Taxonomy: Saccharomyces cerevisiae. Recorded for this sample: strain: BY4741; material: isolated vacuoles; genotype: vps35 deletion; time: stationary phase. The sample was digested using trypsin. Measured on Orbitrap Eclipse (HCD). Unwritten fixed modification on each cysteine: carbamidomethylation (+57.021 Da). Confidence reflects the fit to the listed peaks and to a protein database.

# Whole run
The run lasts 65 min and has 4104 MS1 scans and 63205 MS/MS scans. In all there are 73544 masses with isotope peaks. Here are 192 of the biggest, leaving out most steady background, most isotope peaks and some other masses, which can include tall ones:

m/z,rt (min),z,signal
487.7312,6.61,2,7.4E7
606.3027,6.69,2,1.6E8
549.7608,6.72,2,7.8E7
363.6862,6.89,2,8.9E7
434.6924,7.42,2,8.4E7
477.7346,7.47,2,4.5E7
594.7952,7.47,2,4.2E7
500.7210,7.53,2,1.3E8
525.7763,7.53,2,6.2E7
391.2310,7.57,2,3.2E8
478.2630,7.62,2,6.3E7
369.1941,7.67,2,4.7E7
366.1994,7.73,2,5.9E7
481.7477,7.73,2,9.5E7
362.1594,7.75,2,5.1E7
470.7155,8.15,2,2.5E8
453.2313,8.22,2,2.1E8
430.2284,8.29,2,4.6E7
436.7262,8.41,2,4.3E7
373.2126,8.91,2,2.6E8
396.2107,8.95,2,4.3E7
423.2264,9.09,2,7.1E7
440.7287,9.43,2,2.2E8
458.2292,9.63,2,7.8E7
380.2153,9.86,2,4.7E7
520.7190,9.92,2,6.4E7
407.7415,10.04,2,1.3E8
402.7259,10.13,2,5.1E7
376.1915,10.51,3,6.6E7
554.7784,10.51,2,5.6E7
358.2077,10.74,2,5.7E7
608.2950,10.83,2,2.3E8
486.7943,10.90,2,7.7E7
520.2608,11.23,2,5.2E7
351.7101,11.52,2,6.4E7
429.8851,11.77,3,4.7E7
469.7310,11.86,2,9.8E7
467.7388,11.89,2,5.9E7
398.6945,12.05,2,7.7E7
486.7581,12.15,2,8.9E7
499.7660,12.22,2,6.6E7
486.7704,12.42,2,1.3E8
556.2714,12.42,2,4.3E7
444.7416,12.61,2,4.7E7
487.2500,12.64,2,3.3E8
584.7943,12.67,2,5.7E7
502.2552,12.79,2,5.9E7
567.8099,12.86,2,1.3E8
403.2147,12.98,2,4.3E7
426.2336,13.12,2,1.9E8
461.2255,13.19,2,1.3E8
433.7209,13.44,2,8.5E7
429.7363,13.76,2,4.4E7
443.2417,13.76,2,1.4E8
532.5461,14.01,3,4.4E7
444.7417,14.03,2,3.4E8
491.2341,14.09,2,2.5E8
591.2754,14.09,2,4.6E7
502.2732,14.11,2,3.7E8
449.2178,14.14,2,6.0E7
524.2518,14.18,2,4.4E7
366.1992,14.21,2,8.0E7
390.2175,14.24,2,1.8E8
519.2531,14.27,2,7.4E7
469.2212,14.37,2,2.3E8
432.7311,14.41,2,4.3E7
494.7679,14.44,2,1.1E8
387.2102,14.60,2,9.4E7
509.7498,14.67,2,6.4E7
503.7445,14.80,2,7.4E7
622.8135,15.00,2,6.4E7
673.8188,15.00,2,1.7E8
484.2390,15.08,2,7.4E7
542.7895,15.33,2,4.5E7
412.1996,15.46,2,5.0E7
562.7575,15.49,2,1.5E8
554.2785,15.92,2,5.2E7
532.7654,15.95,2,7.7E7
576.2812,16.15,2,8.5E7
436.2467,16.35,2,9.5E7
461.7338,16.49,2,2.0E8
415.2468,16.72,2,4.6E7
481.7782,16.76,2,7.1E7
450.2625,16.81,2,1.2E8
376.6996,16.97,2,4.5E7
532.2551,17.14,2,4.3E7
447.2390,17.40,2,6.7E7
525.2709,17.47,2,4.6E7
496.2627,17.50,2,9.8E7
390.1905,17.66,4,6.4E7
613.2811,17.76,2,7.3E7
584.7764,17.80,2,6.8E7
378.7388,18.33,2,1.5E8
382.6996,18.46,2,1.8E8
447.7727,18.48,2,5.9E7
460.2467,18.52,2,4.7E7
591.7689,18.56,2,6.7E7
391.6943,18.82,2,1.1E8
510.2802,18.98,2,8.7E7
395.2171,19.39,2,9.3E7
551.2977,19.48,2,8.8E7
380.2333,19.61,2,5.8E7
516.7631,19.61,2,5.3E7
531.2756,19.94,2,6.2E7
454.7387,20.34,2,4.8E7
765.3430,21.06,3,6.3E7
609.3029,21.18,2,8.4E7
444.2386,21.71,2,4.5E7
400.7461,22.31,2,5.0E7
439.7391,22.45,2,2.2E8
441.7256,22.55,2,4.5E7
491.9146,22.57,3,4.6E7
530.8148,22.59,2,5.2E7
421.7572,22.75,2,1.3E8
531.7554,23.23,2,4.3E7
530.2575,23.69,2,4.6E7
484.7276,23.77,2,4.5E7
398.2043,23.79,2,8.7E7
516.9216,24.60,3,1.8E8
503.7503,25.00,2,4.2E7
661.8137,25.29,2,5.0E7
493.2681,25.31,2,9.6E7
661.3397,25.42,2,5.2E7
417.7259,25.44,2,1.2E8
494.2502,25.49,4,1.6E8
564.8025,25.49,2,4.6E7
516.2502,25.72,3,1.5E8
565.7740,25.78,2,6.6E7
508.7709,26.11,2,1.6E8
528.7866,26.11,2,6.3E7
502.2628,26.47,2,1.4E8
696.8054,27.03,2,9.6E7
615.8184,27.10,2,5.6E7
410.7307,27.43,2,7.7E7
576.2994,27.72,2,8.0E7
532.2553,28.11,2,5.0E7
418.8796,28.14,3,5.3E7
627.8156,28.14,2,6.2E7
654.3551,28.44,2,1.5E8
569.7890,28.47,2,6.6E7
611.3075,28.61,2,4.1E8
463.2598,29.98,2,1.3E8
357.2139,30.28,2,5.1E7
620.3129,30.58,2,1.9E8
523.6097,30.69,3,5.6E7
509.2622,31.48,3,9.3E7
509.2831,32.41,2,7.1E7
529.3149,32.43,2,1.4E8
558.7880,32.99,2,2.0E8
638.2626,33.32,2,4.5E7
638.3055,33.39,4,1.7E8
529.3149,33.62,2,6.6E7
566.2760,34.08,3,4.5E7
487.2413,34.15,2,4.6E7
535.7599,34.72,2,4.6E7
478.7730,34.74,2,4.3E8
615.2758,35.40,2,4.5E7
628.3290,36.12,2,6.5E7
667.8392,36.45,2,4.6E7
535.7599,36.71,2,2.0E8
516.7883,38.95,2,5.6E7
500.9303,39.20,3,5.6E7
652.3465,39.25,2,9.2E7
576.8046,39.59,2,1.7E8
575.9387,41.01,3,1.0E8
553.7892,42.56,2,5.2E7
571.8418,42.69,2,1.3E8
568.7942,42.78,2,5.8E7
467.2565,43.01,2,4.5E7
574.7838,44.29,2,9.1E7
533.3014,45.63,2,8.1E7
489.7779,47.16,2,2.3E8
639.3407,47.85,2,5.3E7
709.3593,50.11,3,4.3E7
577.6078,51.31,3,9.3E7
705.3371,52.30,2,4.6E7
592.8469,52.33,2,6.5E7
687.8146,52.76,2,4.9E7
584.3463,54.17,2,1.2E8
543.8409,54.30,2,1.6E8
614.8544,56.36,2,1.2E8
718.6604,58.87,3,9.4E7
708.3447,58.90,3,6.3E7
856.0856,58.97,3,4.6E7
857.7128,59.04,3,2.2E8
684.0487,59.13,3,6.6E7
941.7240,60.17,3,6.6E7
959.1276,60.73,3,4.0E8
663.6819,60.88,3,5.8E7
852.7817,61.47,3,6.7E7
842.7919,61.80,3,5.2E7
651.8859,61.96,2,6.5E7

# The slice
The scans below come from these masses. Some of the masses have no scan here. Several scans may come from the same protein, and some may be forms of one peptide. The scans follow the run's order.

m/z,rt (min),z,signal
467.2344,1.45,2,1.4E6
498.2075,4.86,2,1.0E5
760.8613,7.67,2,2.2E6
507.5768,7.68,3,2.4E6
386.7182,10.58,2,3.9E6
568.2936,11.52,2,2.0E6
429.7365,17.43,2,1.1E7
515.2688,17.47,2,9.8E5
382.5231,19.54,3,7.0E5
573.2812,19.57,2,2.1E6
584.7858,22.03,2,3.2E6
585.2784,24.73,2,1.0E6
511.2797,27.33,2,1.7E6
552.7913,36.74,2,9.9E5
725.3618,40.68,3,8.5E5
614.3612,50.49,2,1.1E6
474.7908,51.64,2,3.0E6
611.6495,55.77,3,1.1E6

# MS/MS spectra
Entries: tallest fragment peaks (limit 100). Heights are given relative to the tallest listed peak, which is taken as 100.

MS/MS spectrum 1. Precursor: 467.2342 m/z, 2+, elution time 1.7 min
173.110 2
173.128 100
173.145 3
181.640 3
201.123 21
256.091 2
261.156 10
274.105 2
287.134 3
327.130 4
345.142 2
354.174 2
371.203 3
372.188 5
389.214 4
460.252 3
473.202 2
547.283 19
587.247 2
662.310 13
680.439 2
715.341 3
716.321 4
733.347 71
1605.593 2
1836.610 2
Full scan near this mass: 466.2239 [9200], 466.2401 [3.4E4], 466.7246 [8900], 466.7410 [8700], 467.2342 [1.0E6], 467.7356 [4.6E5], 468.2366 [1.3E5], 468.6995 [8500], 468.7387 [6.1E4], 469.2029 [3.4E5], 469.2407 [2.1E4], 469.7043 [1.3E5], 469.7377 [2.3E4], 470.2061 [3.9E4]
First choice: SIADSAQNK
Probability: 99%
Protein: Protein MON2 (MON2, P48563)
Matched peaks:
m/z 261.156: y2
m/z 389.214: y3
m/z 460.252: y4
m/z 547.283: y5
m/z 662.310: y6
m/z 733.347: y7
m/z 201.123: b2
m/z 371.203: y3-H2O
m/z 372.188: y3-NH3
m/z 715.341: y7-H2O
m/z 716.321: y7-NH3
m/z 173.128: a2
m/z 256.091: internal ADS-H2O
m/z 274.105: internal ADS
m/z 287.134: internal SAQ
m/z 345.142: internal ADSA

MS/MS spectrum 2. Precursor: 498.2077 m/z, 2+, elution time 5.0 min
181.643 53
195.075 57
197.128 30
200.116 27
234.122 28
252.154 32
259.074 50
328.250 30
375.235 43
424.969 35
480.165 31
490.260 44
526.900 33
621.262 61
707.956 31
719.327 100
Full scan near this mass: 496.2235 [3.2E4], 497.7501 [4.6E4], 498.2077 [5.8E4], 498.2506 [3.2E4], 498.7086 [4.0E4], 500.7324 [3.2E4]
First choice: EM(ox)DNDSLR
Probability: 90%
Protein: Protein MON2 (MON2, P48563)
Matched peaks:
m/z 375.235: y3
m/z 490.260: y4
m/z 719.327: y6
m/z 259.074: b2-H2O

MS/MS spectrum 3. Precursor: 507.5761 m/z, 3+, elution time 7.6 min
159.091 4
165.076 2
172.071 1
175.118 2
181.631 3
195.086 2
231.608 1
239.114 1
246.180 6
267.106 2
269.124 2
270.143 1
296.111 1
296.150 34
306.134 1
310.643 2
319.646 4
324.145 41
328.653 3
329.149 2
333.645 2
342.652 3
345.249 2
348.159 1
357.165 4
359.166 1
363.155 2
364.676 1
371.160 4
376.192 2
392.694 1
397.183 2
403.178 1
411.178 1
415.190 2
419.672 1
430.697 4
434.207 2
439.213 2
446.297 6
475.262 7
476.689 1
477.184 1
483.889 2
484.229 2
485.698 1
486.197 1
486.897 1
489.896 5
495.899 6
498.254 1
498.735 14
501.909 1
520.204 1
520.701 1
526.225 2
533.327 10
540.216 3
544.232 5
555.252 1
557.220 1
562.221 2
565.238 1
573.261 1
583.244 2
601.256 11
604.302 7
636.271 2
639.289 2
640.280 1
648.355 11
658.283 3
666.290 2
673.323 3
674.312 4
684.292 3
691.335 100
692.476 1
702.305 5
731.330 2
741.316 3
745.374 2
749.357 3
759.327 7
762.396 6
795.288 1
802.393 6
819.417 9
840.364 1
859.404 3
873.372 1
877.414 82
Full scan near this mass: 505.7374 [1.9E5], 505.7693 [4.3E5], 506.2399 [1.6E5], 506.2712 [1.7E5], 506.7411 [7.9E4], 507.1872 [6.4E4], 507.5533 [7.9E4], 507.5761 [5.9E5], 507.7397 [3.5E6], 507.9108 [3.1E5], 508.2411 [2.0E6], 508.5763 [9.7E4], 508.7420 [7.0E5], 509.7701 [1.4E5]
First choice: EREEGTGNDSTVVK
Probability: 99%
Protein: Protein MON2 (MON2, P48563)
Matched peaks:
m/z 246.180: y2
m/z 345.249: y3
m/z 446.297: y4
m/z 533.327: y5
m/z 648.355: y6
m/z 762.396: y7
m/z 819.417: y8
m/z 415.190: b3
m/z 544.232: b4
m/z 601.256: b5
m/z 702.305: b6
m/z 759.327: b7
m/z 873.372: b8
m/z 745.374: y7-NH3
m/z 802.393: y8-NH3
m/z 269.124: b2-NH3
m/z 397.183: b3-H2O
m/z 526.225: b4-H2O
m/z 583.244: b5-H2O
m/z 684.292: b6-H2O
m/z 342.652: b6-H2O^2
m/z 741.316: b7-H2O
m/z 371.160: b7-H2O^2
m/z 485.698: b9-H2O^2
m/z 573.261: a5
m/z 674.312: a6
m/z 731.330: a7
m/z 403.178: internal DSTV
m/z 486.197: b9-H2O^2 M+1
Probable co-eluting peptide: HWSEVNSR (2+, m/z 507.74): y1 175.118, b2 324.145, y3 376.192, b3 411.178, y4 475.262, b4 540.216, y5 604.302, b5 639.289, y6 691.335, b7 840.364, y7 877.414

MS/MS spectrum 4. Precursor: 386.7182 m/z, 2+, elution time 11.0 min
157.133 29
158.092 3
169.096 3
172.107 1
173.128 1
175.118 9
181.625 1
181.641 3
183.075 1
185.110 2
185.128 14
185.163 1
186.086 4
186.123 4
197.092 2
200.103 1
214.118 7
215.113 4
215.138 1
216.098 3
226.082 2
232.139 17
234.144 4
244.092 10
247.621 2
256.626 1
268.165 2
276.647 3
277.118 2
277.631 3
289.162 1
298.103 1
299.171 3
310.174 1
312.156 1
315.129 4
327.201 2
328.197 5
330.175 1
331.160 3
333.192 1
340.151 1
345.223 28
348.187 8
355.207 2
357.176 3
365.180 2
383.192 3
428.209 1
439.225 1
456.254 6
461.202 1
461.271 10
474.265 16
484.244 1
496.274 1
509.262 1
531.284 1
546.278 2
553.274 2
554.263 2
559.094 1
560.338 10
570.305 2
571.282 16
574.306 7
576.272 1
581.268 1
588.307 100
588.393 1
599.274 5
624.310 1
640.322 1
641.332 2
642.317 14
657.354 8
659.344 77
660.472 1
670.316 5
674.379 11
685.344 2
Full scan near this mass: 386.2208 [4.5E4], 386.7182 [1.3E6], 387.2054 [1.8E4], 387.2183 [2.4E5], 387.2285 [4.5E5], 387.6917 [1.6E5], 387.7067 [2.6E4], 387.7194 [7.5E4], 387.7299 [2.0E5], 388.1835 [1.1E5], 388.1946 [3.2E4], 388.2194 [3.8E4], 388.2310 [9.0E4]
First choice: LANEIGR
Probability: 99%
Protein: PtdIns3K complex I subunit atg38 (ATG38, Q05789)
Matched peaks:
m/z 175.118: y1
m/z 232.139: y2
m/z 345.223: y3
m/z 474.265: y4
m/z 588.307: y5
m/z 659.344: y6
m/z 330.175: y6^2
m/z 185.128: b2
m/z 299.171: b3
m/z 428.209: b4
m/z 158.092: y1-NH3
m/z 215.113: y2-NH3
m/z 328.197: y3-NH3
m/z 456.254: y4-H2O
m/z 571.282: y5-NH3
m/z 641.332: y6-H2O
m/z 642.317: y6-NH3
m/z 157.133: a2
m/z 186.086: internal AN
m/z 216.098: internal NE-CO
m/z 226.082: internal NE-H2O
m/z 244.092: internal NE
m/z 315.129: internal ANE
m/z 357.176: internal NEI

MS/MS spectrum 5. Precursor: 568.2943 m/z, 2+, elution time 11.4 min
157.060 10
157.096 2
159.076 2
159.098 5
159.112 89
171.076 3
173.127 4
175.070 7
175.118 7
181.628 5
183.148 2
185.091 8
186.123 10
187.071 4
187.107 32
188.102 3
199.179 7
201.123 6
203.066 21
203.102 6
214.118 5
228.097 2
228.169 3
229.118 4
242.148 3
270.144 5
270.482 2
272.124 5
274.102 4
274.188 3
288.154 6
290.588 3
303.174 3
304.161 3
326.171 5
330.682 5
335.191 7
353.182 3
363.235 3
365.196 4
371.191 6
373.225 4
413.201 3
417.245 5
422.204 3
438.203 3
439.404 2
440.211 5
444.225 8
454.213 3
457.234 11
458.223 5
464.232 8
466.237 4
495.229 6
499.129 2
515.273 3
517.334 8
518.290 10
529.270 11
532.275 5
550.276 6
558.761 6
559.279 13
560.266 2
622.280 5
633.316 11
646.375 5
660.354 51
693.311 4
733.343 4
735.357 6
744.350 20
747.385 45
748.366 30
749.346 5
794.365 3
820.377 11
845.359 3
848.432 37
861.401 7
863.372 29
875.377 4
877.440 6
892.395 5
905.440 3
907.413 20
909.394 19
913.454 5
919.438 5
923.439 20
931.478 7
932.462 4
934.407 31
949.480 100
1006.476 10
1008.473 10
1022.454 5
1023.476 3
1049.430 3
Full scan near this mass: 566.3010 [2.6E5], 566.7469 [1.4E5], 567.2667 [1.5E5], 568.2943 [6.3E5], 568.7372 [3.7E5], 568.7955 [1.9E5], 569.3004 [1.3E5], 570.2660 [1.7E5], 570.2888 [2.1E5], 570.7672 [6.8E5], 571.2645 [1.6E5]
First choice: SVTTSPVESTK
Probability: 99%
Protein: Protein MON2 (MON2, P48563)
Matched peaks:
m/z 335.191: y3
m/z 464.232: y4
m/z 660.354: y6
m/z 330.682: y6^2
m/z 747.385: y7
m/z 848.432: y8
m/z 949.480: y9
m/z 187.107: b2
m/z 288.154: b3
m/z 932.462: y9-NH3
m/z 466.237: y9-H2O^2
m/z 270.144: b3-H2O
m/z 371.191: b4-H2O
m/z 458.223: b5-H2O
m/z 159.112: a2
m/z 157.096: internal SP-CO
m/z 173.127: internal VT-CO
m/z 185.091: internal SP
m/z 201.123: internal VT
m/z 203.102: internal TT
m/z 229.118: internal VE
m/z 326.171: internal PVE
m/z 413.201: internal SPVE

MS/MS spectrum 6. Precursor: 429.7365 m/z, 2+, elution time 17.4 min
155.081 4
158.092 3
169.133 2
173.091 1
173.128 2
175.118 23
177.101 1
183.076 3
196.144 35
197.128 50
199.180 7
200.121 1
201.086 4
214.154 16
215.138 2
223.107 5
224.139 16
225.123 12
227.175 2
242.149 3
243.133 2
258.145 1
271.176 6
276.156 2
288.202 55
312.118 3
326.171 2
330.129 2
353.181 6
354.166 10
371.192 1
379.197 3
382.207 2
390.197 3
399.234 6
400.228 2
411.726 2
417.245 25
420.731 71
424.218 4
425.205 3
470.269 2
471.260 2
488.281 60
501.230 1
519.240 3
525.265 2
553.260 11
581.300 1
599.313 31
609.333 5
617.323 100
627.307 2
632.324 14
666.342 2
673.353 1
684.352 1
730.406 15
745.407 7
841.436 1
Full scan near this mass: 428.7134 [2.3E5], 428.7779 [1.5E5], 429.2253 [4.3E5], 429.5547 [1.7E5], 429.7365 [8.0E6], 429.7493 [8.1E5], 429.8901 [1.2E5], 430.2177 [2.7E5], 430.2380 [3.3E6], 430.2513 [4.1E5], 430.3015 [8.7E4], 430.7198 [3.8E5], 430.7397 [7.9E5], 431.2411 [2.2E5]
First choice: QLEAELR
Probability: 99%
Protein: Protein MON2 (MON2, P48563)
Matched peaks:
m/z 175.118: y1
m/z 288.202: y2
m/z 417.245: y3
m/z 488.281: y4
m/z 617.323: y5
m/z 730.406: y6
m/z 242.149: b2
m/z 371.192: b3
m/z 684.352: b6
m/z 158.092: y1-NH3
m/z 271.176: y2-NH3
m/z 399.234: y3-H2O
m/z 470.269: y4-H2O
m/z 599.313: y5-H2O
m/z 224.139: b2-H2O
m/z 225.123: b2-NH3
m/z 353.181: b3-H2O
m/z 354.166: b3-NH3
m/z 424.218: b4-H2O
m/z 425.205: b4-NH3
m/z 553.260: b5-H2O
m/z 666.342: b6-H2O
m/z 214.154: a2
m/z 420.731: precursor-H2O^2
m/z 173.091: internal EA-CO
m/z 183.076: internal EA-H2O
m/z 201.086: internal EA
m/z 215.138: internal LE-CO
m/z 243.133: internal LE
m/z 312.118: internal EAE-H2O
m/z 330.129: internal EAE

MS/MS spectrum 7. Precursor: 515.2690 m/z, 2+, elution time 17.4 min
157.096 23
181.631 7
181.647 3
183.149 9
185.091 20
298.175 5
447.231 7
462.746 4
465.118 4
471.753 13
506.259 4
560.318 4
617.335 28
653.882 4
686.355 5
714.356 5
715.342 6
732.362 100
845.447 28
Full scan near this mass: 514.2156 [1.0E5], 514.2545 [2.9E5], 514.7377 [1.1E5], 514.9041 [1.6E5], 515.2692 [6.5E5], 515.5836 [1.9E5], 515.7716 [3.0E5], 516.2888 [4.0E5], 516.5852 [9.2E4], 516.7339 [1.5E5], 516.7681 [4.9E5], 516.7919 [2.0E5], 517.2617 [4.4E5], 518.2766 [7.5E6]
First choice: SPIN(deam)GISNAR
Probability: 99%
Protein: PtdIns3K complex I subunit atg38 (ATG38, Q05789)
Matched peaks:
m/z 447.231: y4
m/z 560.318: y5
m/z 617.335: y6
m/z 732.362: y7
m/z 845.447: y8
m/z 471.753: y9^2
m/z 185.091: b2
m/z 298.175: b3
m/z 714.356: y7-H2O
m/z 715.342: y7-NH3
m/z 462.746: y9-H2O^2
m/z 157.096: a2
m/z 506.259: precursor-H2O^2

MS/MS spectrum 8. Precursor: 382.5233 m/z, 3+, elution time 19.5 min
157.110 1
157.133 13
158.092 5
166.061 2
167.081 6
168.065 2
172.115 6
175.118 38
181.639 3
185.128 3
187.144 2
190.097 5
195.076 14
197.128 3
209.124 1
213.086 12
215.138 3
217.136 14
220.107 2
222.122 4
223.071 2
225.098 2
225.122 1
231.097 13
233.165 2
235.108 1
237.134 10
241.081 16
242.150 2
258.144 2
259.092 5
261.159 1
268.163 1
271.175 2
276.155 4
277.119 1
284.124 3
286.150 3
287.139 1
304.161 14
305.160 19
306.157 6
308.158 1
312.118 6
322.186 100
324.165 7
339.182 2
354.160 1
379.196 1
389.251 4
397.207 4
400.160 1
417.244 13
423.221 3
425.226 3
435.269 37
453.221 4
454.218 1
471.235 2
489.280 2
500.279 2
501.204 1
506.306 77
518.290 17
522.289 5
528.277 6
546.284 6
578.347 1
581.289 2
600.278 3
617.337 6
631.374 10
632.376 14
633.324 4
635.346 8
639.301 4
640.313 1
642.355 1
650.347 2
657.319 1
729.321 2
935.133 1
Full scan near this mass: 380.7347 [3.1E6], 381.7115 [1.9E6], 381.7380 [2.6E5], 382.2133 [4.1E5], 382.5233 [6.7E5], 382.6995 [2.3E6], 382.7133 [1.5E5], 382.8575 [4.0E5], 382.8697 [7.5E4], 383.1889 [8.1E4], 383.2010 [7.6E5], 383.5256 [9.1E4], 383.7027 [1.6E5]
First choice: VHSFEELER
Probability: 99%
Protein: Protein MON2 (MON2, P48563)
Matched peaks:
m/z 175.118: y1
m/z 304.161: y2
m/z 417.244: y3
m/z 209.124: y3^2
m/z 546.284: y4
m/z 237.134: b2
m/z 324.165: b3
m/z 471.235: b4
m/z 600.278: b5
m/z 729.321: b6
m/z 157.110: y1-H2O
m/z 158.092: y1-NH3
m/z 286.150: y2-H2O
m/z 287.139: y2-NH3
m/z 528.277: y4-H2O
m/z 657.319: y5-H2O
m/z 306.157: b3-H2O
m/z 453.221: b4-H2O

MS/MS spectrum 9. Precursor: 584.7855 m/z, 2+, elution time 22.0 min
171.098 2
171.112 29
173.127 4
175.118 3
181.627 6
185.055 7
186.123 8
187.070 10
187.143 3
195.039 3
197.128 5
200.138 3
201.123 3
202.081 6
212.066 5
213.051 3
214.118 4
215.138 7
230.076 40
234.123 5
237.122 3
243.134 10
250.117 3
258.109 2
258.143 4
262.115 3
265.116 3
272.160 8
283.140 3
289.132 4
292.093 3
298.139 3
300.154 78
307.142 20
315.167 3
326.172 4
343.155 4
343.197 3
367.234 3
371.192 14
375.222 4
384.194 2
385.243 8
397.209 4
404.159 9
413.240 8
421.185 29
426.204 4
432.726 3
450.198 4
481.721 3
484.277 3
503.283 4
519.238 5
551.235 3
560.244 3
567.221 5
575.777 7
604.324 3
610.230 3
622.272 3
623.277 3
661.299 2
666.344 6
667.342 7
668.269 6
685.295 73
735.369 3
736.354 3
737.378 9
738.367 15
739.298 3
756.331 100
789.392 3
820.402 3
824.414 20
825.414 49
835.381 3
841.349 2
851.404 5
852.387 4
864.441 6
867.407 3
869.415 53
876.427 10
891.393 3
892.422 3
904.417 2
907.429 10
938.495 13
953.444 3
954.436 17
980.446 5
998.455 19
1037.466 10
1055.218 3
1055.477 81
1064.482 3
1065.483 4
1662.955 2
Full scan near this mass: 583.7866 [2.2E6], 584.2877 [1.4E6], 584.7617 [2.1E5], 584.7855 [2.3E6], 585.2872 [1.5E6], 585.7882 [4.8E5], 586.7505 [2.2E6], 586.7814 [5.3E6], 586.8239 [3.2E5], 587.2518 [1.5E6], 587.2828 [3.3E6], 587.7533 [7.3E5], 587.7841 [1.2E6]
First choice: IGELATYNCK
Probability: 99%
Protein: Protein MON2 (MON2, P48563)
Matched peaks:
m/z 307.142: y2
m/z 421.185: y3
m/z 685.295: y5
m/z 343.155: y5^2
m/z 756.331: y6
m/z 869.415: y7
m/z 998.455: y8
m/z 1055.477: y9
m/z 171.112: b2
m/z 300.154: b3
m/z 413.240: b4
m/z 484.277: b5
m/z 289.132: y2-H2O
m/z 404.159: y3-NH3
m/z 567.221: y4-NH3
m/z 668.269: y5-NH3
m/z 739.298: y6-NH3
m/z 851.404: y7-H2O
m/z 852.387: y7-NH3
m/z 426.204: y7-H2O^2
m/z 980.446: y8-H2O
m/z 1037.466: y9-H2O
m/z 519.238: y9-H2O^2
m/z 272.160: a3
m/z 385.243: a4
m/z 575.777: precursor-H2O^2
m/z 187.070: internal GE
m/z 215.138: internal EL-CO
m/z 237.122: internal TY-CO
m/z 243.134: internal EL
m/z 265.116: internal TY
m/z 371.192: internal GELA
m/z 450.198: internal ATYN

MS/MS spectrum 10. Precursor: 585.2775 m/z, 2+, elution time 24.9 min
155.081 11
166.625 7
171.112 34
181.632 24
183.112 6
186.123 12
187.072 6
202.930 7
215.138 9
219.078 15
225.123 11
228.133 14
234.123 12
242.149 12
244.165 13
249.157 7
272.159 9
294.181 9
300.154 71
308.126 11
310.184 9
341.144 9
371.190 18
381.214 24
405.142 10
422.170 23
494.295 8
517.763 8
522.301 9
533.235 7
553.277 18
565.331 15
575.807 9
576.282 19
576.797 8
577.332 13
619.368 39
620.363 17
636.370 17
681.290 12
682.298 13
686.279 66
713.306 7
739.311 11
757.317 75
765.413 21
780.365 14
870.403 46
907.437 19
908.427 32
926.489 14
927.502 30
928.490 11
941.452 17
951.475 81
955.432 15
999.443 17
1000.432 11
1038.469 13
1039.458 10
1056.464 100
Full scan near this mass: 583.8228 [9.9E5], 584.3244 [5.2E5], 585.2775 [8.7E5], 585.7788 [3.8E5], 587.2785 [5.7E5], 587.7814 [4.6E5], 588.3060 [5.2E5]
Against scan 9, the neutral mass is about 0.98 Da heavier. Recurring here: that scan's b2 and b3. Shifted by that mass: that scan's y3 to 422.170, y5 to 686.279, y6 to 757.317, y7 to 870.403, y8 to 999.443.
First choice: IGELATYN(deam)CK
Probability: 99%
Protein: Protein MON2 (MON2, P48563)
Matched peaks:
m/z 422.170: y3
m/z 686.279: y5
m/z 757.317: y6
m/z 870.403: y7
m/z 999.443: y8
m/z 1056.464: y9
m/z 171.112: b2
m/z 300.154: b3
m/z 405.142: y3-NH3
m/z 739.311: y6-H2O
m/z 272.159: a3
m/z 187.072: internal GE
m/z 371.190: internal GELA

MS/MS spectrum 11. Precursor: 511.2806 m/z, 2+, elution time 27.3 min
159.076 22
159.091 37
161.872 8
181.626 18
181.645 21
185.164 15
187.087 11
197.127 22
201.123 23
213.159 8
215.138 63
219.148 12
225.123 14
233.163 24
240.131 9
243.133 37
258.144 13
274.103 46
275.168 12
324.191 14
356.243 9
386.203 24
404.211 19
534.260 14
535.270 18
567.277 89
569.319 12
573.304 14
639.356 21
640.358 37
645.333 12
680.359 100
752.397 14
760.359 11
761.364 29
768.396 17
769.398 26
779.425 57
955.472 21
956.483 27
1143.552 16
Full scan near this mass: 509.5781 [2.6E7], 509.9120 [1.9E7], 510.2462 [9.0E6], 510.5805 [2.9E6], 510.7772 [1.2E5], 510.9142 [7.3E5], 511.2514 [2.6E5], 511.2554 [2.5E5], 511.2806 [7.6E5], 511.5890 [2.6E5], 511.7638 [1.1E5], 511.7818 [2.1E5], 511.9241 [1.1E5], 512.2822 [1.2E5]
First choice: ELVLYEQK
Probability: 99%
Protein: PtdIns3K complex I subunit atg38 (ATG38, Q05789)
Matched peaks:
m/z 275.168: y2
m/z 404.211: y3
m/z 567.277: y4
m/z 680.359: y5
m/z 779.425: y6
m/z 243.133: b2
m/z 258.144: y2-NH3
m/z 386.203: y3-H2O
m/z 225.123: b2-H2O
m/z 324.191: b3-H2O
m/z 215.138: a2
m/z 185.164: internal LV-CO
m/z 213.159: internal LV

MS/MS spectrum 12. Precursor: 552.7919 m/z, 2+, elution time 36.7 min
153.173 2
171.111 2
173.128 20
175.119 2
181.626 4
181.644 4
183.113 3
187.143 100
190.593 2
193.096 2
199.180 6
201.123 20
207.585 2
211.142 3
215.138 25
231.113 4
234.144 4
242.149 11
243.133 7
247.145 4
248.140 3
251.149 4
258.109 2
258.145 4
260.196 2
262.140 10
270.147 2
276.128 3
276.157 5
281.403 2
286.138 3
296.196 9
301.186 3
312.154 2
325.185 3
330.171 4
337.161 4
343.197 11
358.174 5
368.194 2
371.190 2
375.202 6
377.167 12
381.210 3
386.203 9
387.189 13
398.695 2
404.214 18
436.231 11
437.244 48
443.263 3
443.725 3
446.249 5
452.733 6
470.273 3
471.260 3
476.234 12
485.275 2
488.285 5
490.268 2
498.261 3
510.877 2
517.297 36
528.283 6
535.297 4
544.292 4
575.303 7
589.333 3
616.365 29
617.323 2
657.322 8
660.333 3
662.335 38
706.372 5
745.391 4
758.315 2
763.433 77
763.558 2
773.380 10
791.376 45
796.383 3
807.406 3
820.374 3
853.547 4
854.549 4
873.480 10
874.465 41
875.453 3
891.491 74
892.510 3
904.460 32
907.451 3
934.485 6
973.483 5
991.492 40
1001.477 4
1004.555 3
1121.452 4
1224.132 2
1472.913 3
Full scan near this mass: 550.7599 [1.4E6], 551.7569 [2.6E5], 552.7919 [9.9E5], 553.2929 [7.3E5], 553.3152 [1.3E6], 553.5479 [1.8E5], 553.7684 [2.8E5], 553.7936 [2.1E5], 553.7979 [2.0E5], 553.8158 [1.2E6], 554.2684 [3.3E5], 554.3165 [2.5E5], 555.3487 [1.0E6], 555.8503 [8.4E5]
First choice: LSIESVVDDK
Probability: 99%
Protein: Protein MON2 (MON2, P48563)
Matched peaks:
m/z 262.140: y2
m/z 377.167: y3
m/z 476.234: y4
m/z 575.303: y5
m/z 662.335: y6
m/z 791.376: y7
m/z 904.460: y8
m/z 452.733: y8^2
m/z 991.492: y9
m/z 201.123: b2
m/z 387.189: y7-H2O^2
m/z 443.725: y8-H2O^2
m/z 973.483: y9-H2O
m/z 183.113: b2-H2O
m/z 296.196: b3-H2O
m/z 173.128: a2
Probable co-eluting peptide: AHQVVEDGYEFFSK (3+, m/z 552.59): y2 234.144, b3 337.161, y3 381.210, b4 436.231, y4 528.283, b5 535.297, y5 657.322

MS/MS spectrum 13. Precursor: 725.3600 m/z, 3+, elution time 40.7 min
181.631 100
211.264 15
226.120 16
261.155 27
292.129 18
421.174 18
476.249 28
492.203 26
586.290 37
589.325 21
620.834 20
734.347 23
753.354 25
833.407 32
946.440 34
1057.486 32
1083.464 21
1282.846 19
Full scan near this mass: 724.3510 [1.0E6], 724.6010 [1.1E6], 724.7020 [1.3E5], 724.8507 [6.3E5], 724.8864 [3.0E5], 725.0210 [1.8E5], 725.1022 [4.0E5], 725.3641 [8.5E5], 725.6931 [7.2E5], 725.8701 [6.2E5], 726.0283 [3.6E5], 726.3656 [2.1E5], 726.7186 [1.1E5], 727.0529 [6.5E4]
First choice: YQEAIEVLGPQNENLSQNK
Probability: 99%
Protein: PtdIns3K complex I subunit atg38 (ATG38, Q05789)
Matched peaks:
m/z 261.155: y2
m/z 476.249: y4
m/z 589.325: y5
m/z 946.440: y8
m/z 586.290: y10^2
m/z 292.129: b2
m/z 421.174: b3
m/z 492.203: b4
m/z 734.347: b6
m/z 833.407: b7
m/z 1057.486: y9-NH3
m/z 226.120: internal PQ

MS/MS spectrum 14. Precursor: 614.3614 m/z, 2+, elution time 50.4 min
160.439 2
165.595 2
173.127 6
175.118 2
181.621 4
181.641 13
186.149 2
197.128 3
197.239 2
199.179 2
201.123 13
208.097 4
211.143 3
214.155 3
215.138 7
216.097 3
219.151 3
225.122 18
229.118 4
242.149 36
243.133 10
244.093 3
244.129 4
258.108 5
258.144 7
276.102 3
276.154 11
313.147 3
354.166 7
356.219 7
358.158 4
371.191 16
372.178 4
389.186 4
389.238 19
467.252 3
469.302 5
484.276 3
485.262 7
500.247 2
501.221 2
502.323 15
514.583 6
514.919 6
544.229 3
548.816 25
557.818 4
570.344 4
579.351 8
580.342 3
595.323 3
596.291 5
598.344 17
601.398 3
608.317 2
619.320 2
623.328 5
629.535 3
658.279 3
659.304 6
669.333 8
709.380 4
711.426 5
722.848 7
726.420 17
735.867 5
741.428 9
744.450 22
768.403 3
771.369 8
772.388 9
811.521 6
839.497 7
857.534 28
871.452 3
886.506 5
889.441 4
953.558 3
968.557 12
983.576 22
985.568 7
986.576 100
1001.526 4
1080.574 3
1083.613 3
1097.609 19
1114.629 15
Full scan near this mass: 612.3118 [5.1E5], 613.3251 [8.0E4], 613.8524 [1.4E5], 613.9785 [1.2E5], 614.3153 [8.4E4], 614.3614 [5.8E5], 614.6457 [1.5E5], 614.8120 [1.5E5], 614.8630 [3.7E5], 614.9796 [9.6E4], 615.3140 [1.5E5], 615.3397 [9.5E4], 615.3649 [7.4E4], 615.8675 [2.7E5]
First choice: IQELELLIEK
Probability: 99%
Protein: PtdIns3K complex I subunit atg38 (ATG38, Q05789)
Matched peaks:
m/z 276.154: y2
m/z 389.238: y3
m/z 502.323: y4
m/z 744.450: y6
m/z 857.534: y7
m/z 986.576: y8
m/z 1114.629: y9
m/z 557.818: y9^2
m/z 242.149: b2
m/z 371.191: b3
m/z 484.276: b4
m/z 258.144: y2-H2O
m/z 968.557: y8-H2O
m/z 1097.609: y9-NH3
m/z 548.816: y9-H2O^2
m/z 225.122: b2-NH3
m/z 354.166: b3-NH3
m/z 467.252: b4-NH3
m/z 596.291: b5-NH3
m/z 709.380: b6-NH3
m/z 214.155: a2
m/z 215.138: internal EL-CO
m/z 243.133: internal EL
m/z 258.108: internal QE
m/z 356.219: internal LEL
m/z 372.178: internal ELE
m/z 469.302: internal LELL
m/z 485.262: internal ELEL

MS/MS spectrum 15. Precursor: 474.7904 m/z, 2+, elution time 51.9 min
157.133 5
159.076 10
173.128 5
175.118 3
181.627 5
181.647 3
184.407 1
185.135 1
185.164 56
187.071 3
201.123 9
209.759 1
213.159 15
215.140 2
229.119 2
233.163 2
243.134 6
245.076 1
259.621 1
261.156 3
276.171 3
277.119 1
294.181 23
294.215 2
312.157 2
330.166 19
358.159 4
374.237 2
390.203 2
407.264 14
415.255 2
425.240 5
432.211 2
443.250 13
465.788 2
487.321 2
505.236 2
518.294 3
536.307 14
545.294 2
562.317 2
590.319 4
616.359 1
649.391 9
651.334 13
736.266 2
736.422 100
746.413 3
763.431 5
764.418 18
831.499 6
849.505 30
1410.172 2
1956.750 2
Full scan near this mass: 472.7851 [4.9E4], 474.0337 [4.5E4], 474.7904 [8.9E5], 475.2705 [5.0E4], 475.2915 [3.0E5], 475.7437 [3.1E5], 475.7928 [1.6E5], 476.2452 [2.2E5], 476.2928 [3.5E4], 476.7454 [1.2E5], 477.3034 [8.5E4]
First choice: VLSLELFK
Probability: 99%
Protein: Protein MON2 (MON2, P48563)
Matched peaks:
m/z 294.181: y2
m/z 407.264: y3
m/z 536.307: y4
m/z 649.391: y5
m/z 736.422: y6
m/z 849.505: y7
m/z 213.159: b2
m/z 276.171: y2-H2O
m/z 518.294: y4-H2O
m/z 831.499: y7-H2O
m/z 185.164: a2
m/z 465.788: precursor-H2O^2
m/z 173.128: internal LS-CO
m/z 201.123: internal LS
m/z 215.140: internal LE-CO
m/z 243.134: internal LE
m/z 312.157: internal SLE-H2O
m/z 330.166: internal SLE
m/z 390.203: internal ELF
m/z 443.250: internal LSLE

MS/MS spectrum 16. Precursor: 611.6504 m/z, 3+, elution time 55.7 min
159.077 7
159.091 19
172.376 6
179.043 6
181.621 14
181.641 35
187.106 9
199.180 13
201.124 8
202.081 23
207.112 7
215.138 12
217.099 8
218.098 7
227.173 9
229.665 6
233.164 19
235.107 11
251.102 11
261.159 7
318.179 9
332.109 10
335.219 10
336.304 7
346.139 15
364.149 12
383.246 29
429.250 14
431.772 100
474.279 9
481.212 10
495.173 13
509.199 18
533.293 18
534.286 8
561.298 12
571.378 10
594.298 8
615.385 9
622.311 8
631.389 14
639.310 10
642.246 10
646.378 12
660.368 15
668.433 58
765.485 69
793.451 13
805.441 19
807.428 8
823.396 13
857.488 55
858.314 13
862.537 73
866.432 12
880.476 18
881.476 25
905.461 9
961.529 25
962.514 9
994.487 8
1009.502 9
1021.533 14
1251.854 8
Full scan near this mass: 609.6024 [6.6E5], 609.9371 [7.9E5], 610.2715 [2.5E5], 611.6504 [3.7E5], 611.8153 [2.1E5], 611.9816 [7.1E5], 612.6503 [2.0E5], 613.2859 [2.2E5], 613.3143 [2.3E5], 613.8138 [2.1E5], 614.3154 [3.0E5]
First choice: ESFYSEDIPPPPILTK
Probability: 90%
Protein: Protein MON2 (MON2, P48563)
Matched peaks:
m/z 571.378: y5
m/z 668.433: y6
m/z 765.485: y7
m/z 383.246: y7^2
m/z 862.537: y8
m/z 431.772: y8^2
m/z 364.149: b3
m/z 858.314: b7
m/z 346.139: b3-H2O
m/z 509.199: b4-H2O
m/z 332.109: internal SED
m/z 495.173: internal YSED
m/z 615.385: internal PPPPIL

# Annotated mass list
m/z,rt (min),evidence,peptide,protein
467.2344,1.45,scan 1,SIADSAQNK,MON2
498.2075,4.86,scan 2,EM(ox)DNDSLR,MON2
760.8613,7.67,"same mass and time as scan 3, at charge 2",EREEGTGNDSTVVK,MON2
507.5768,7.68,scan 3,EREEGTGNDSTVVK,MON2
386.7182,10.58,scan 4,LANEIGR,ATG38
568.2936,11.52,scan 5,SVTTSPVESTK,MON2
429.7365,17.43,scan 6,QLEAELR,MON2
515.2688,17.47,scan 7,SPIN(deam)GISNAR,ATG38
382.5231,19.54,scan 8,VHSFEELER,MON2
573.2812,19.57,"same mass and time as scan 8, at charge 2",VHSFEELER,MON2
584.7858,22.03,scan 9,IGELATYNCK,MON2
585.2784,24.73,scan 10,IGELATYN(deam)CK,MON2
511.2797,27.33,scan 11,ELVLYEQK,ATG38
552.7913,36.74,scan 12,LSIESVVDDK,MON2
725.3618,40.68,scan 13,YQEAIEVLGPQNENLSQNK,ATG38
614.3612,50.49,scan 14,IQELELLIEK,ATG38
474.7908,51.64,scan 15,VLSLELFK,MON2
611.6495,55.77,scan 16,ESFYSEDIPPPPILTK,MON2

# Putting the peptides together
- Scans 1, 2, 3, 5, 6, 8, 9, 10, 12, 15 and 16: 10 peptides of Protein MON2 (MON2, P48563). These scans cover residues 14-20, 47-55, 176-185, 334-341, 462-475, 567-577, 582-590, 651-666, 744-753 and 780-787 of its 1636 residues.
- Scans 4, 7, 11, 13 and 14: 5 peptides of PtdIns3K complex I subunit atg38 (ATG38, Q05789). These scans cover residues 30-48, 68-77, 103-112, 173-180 and 199-205 of its 226 residues.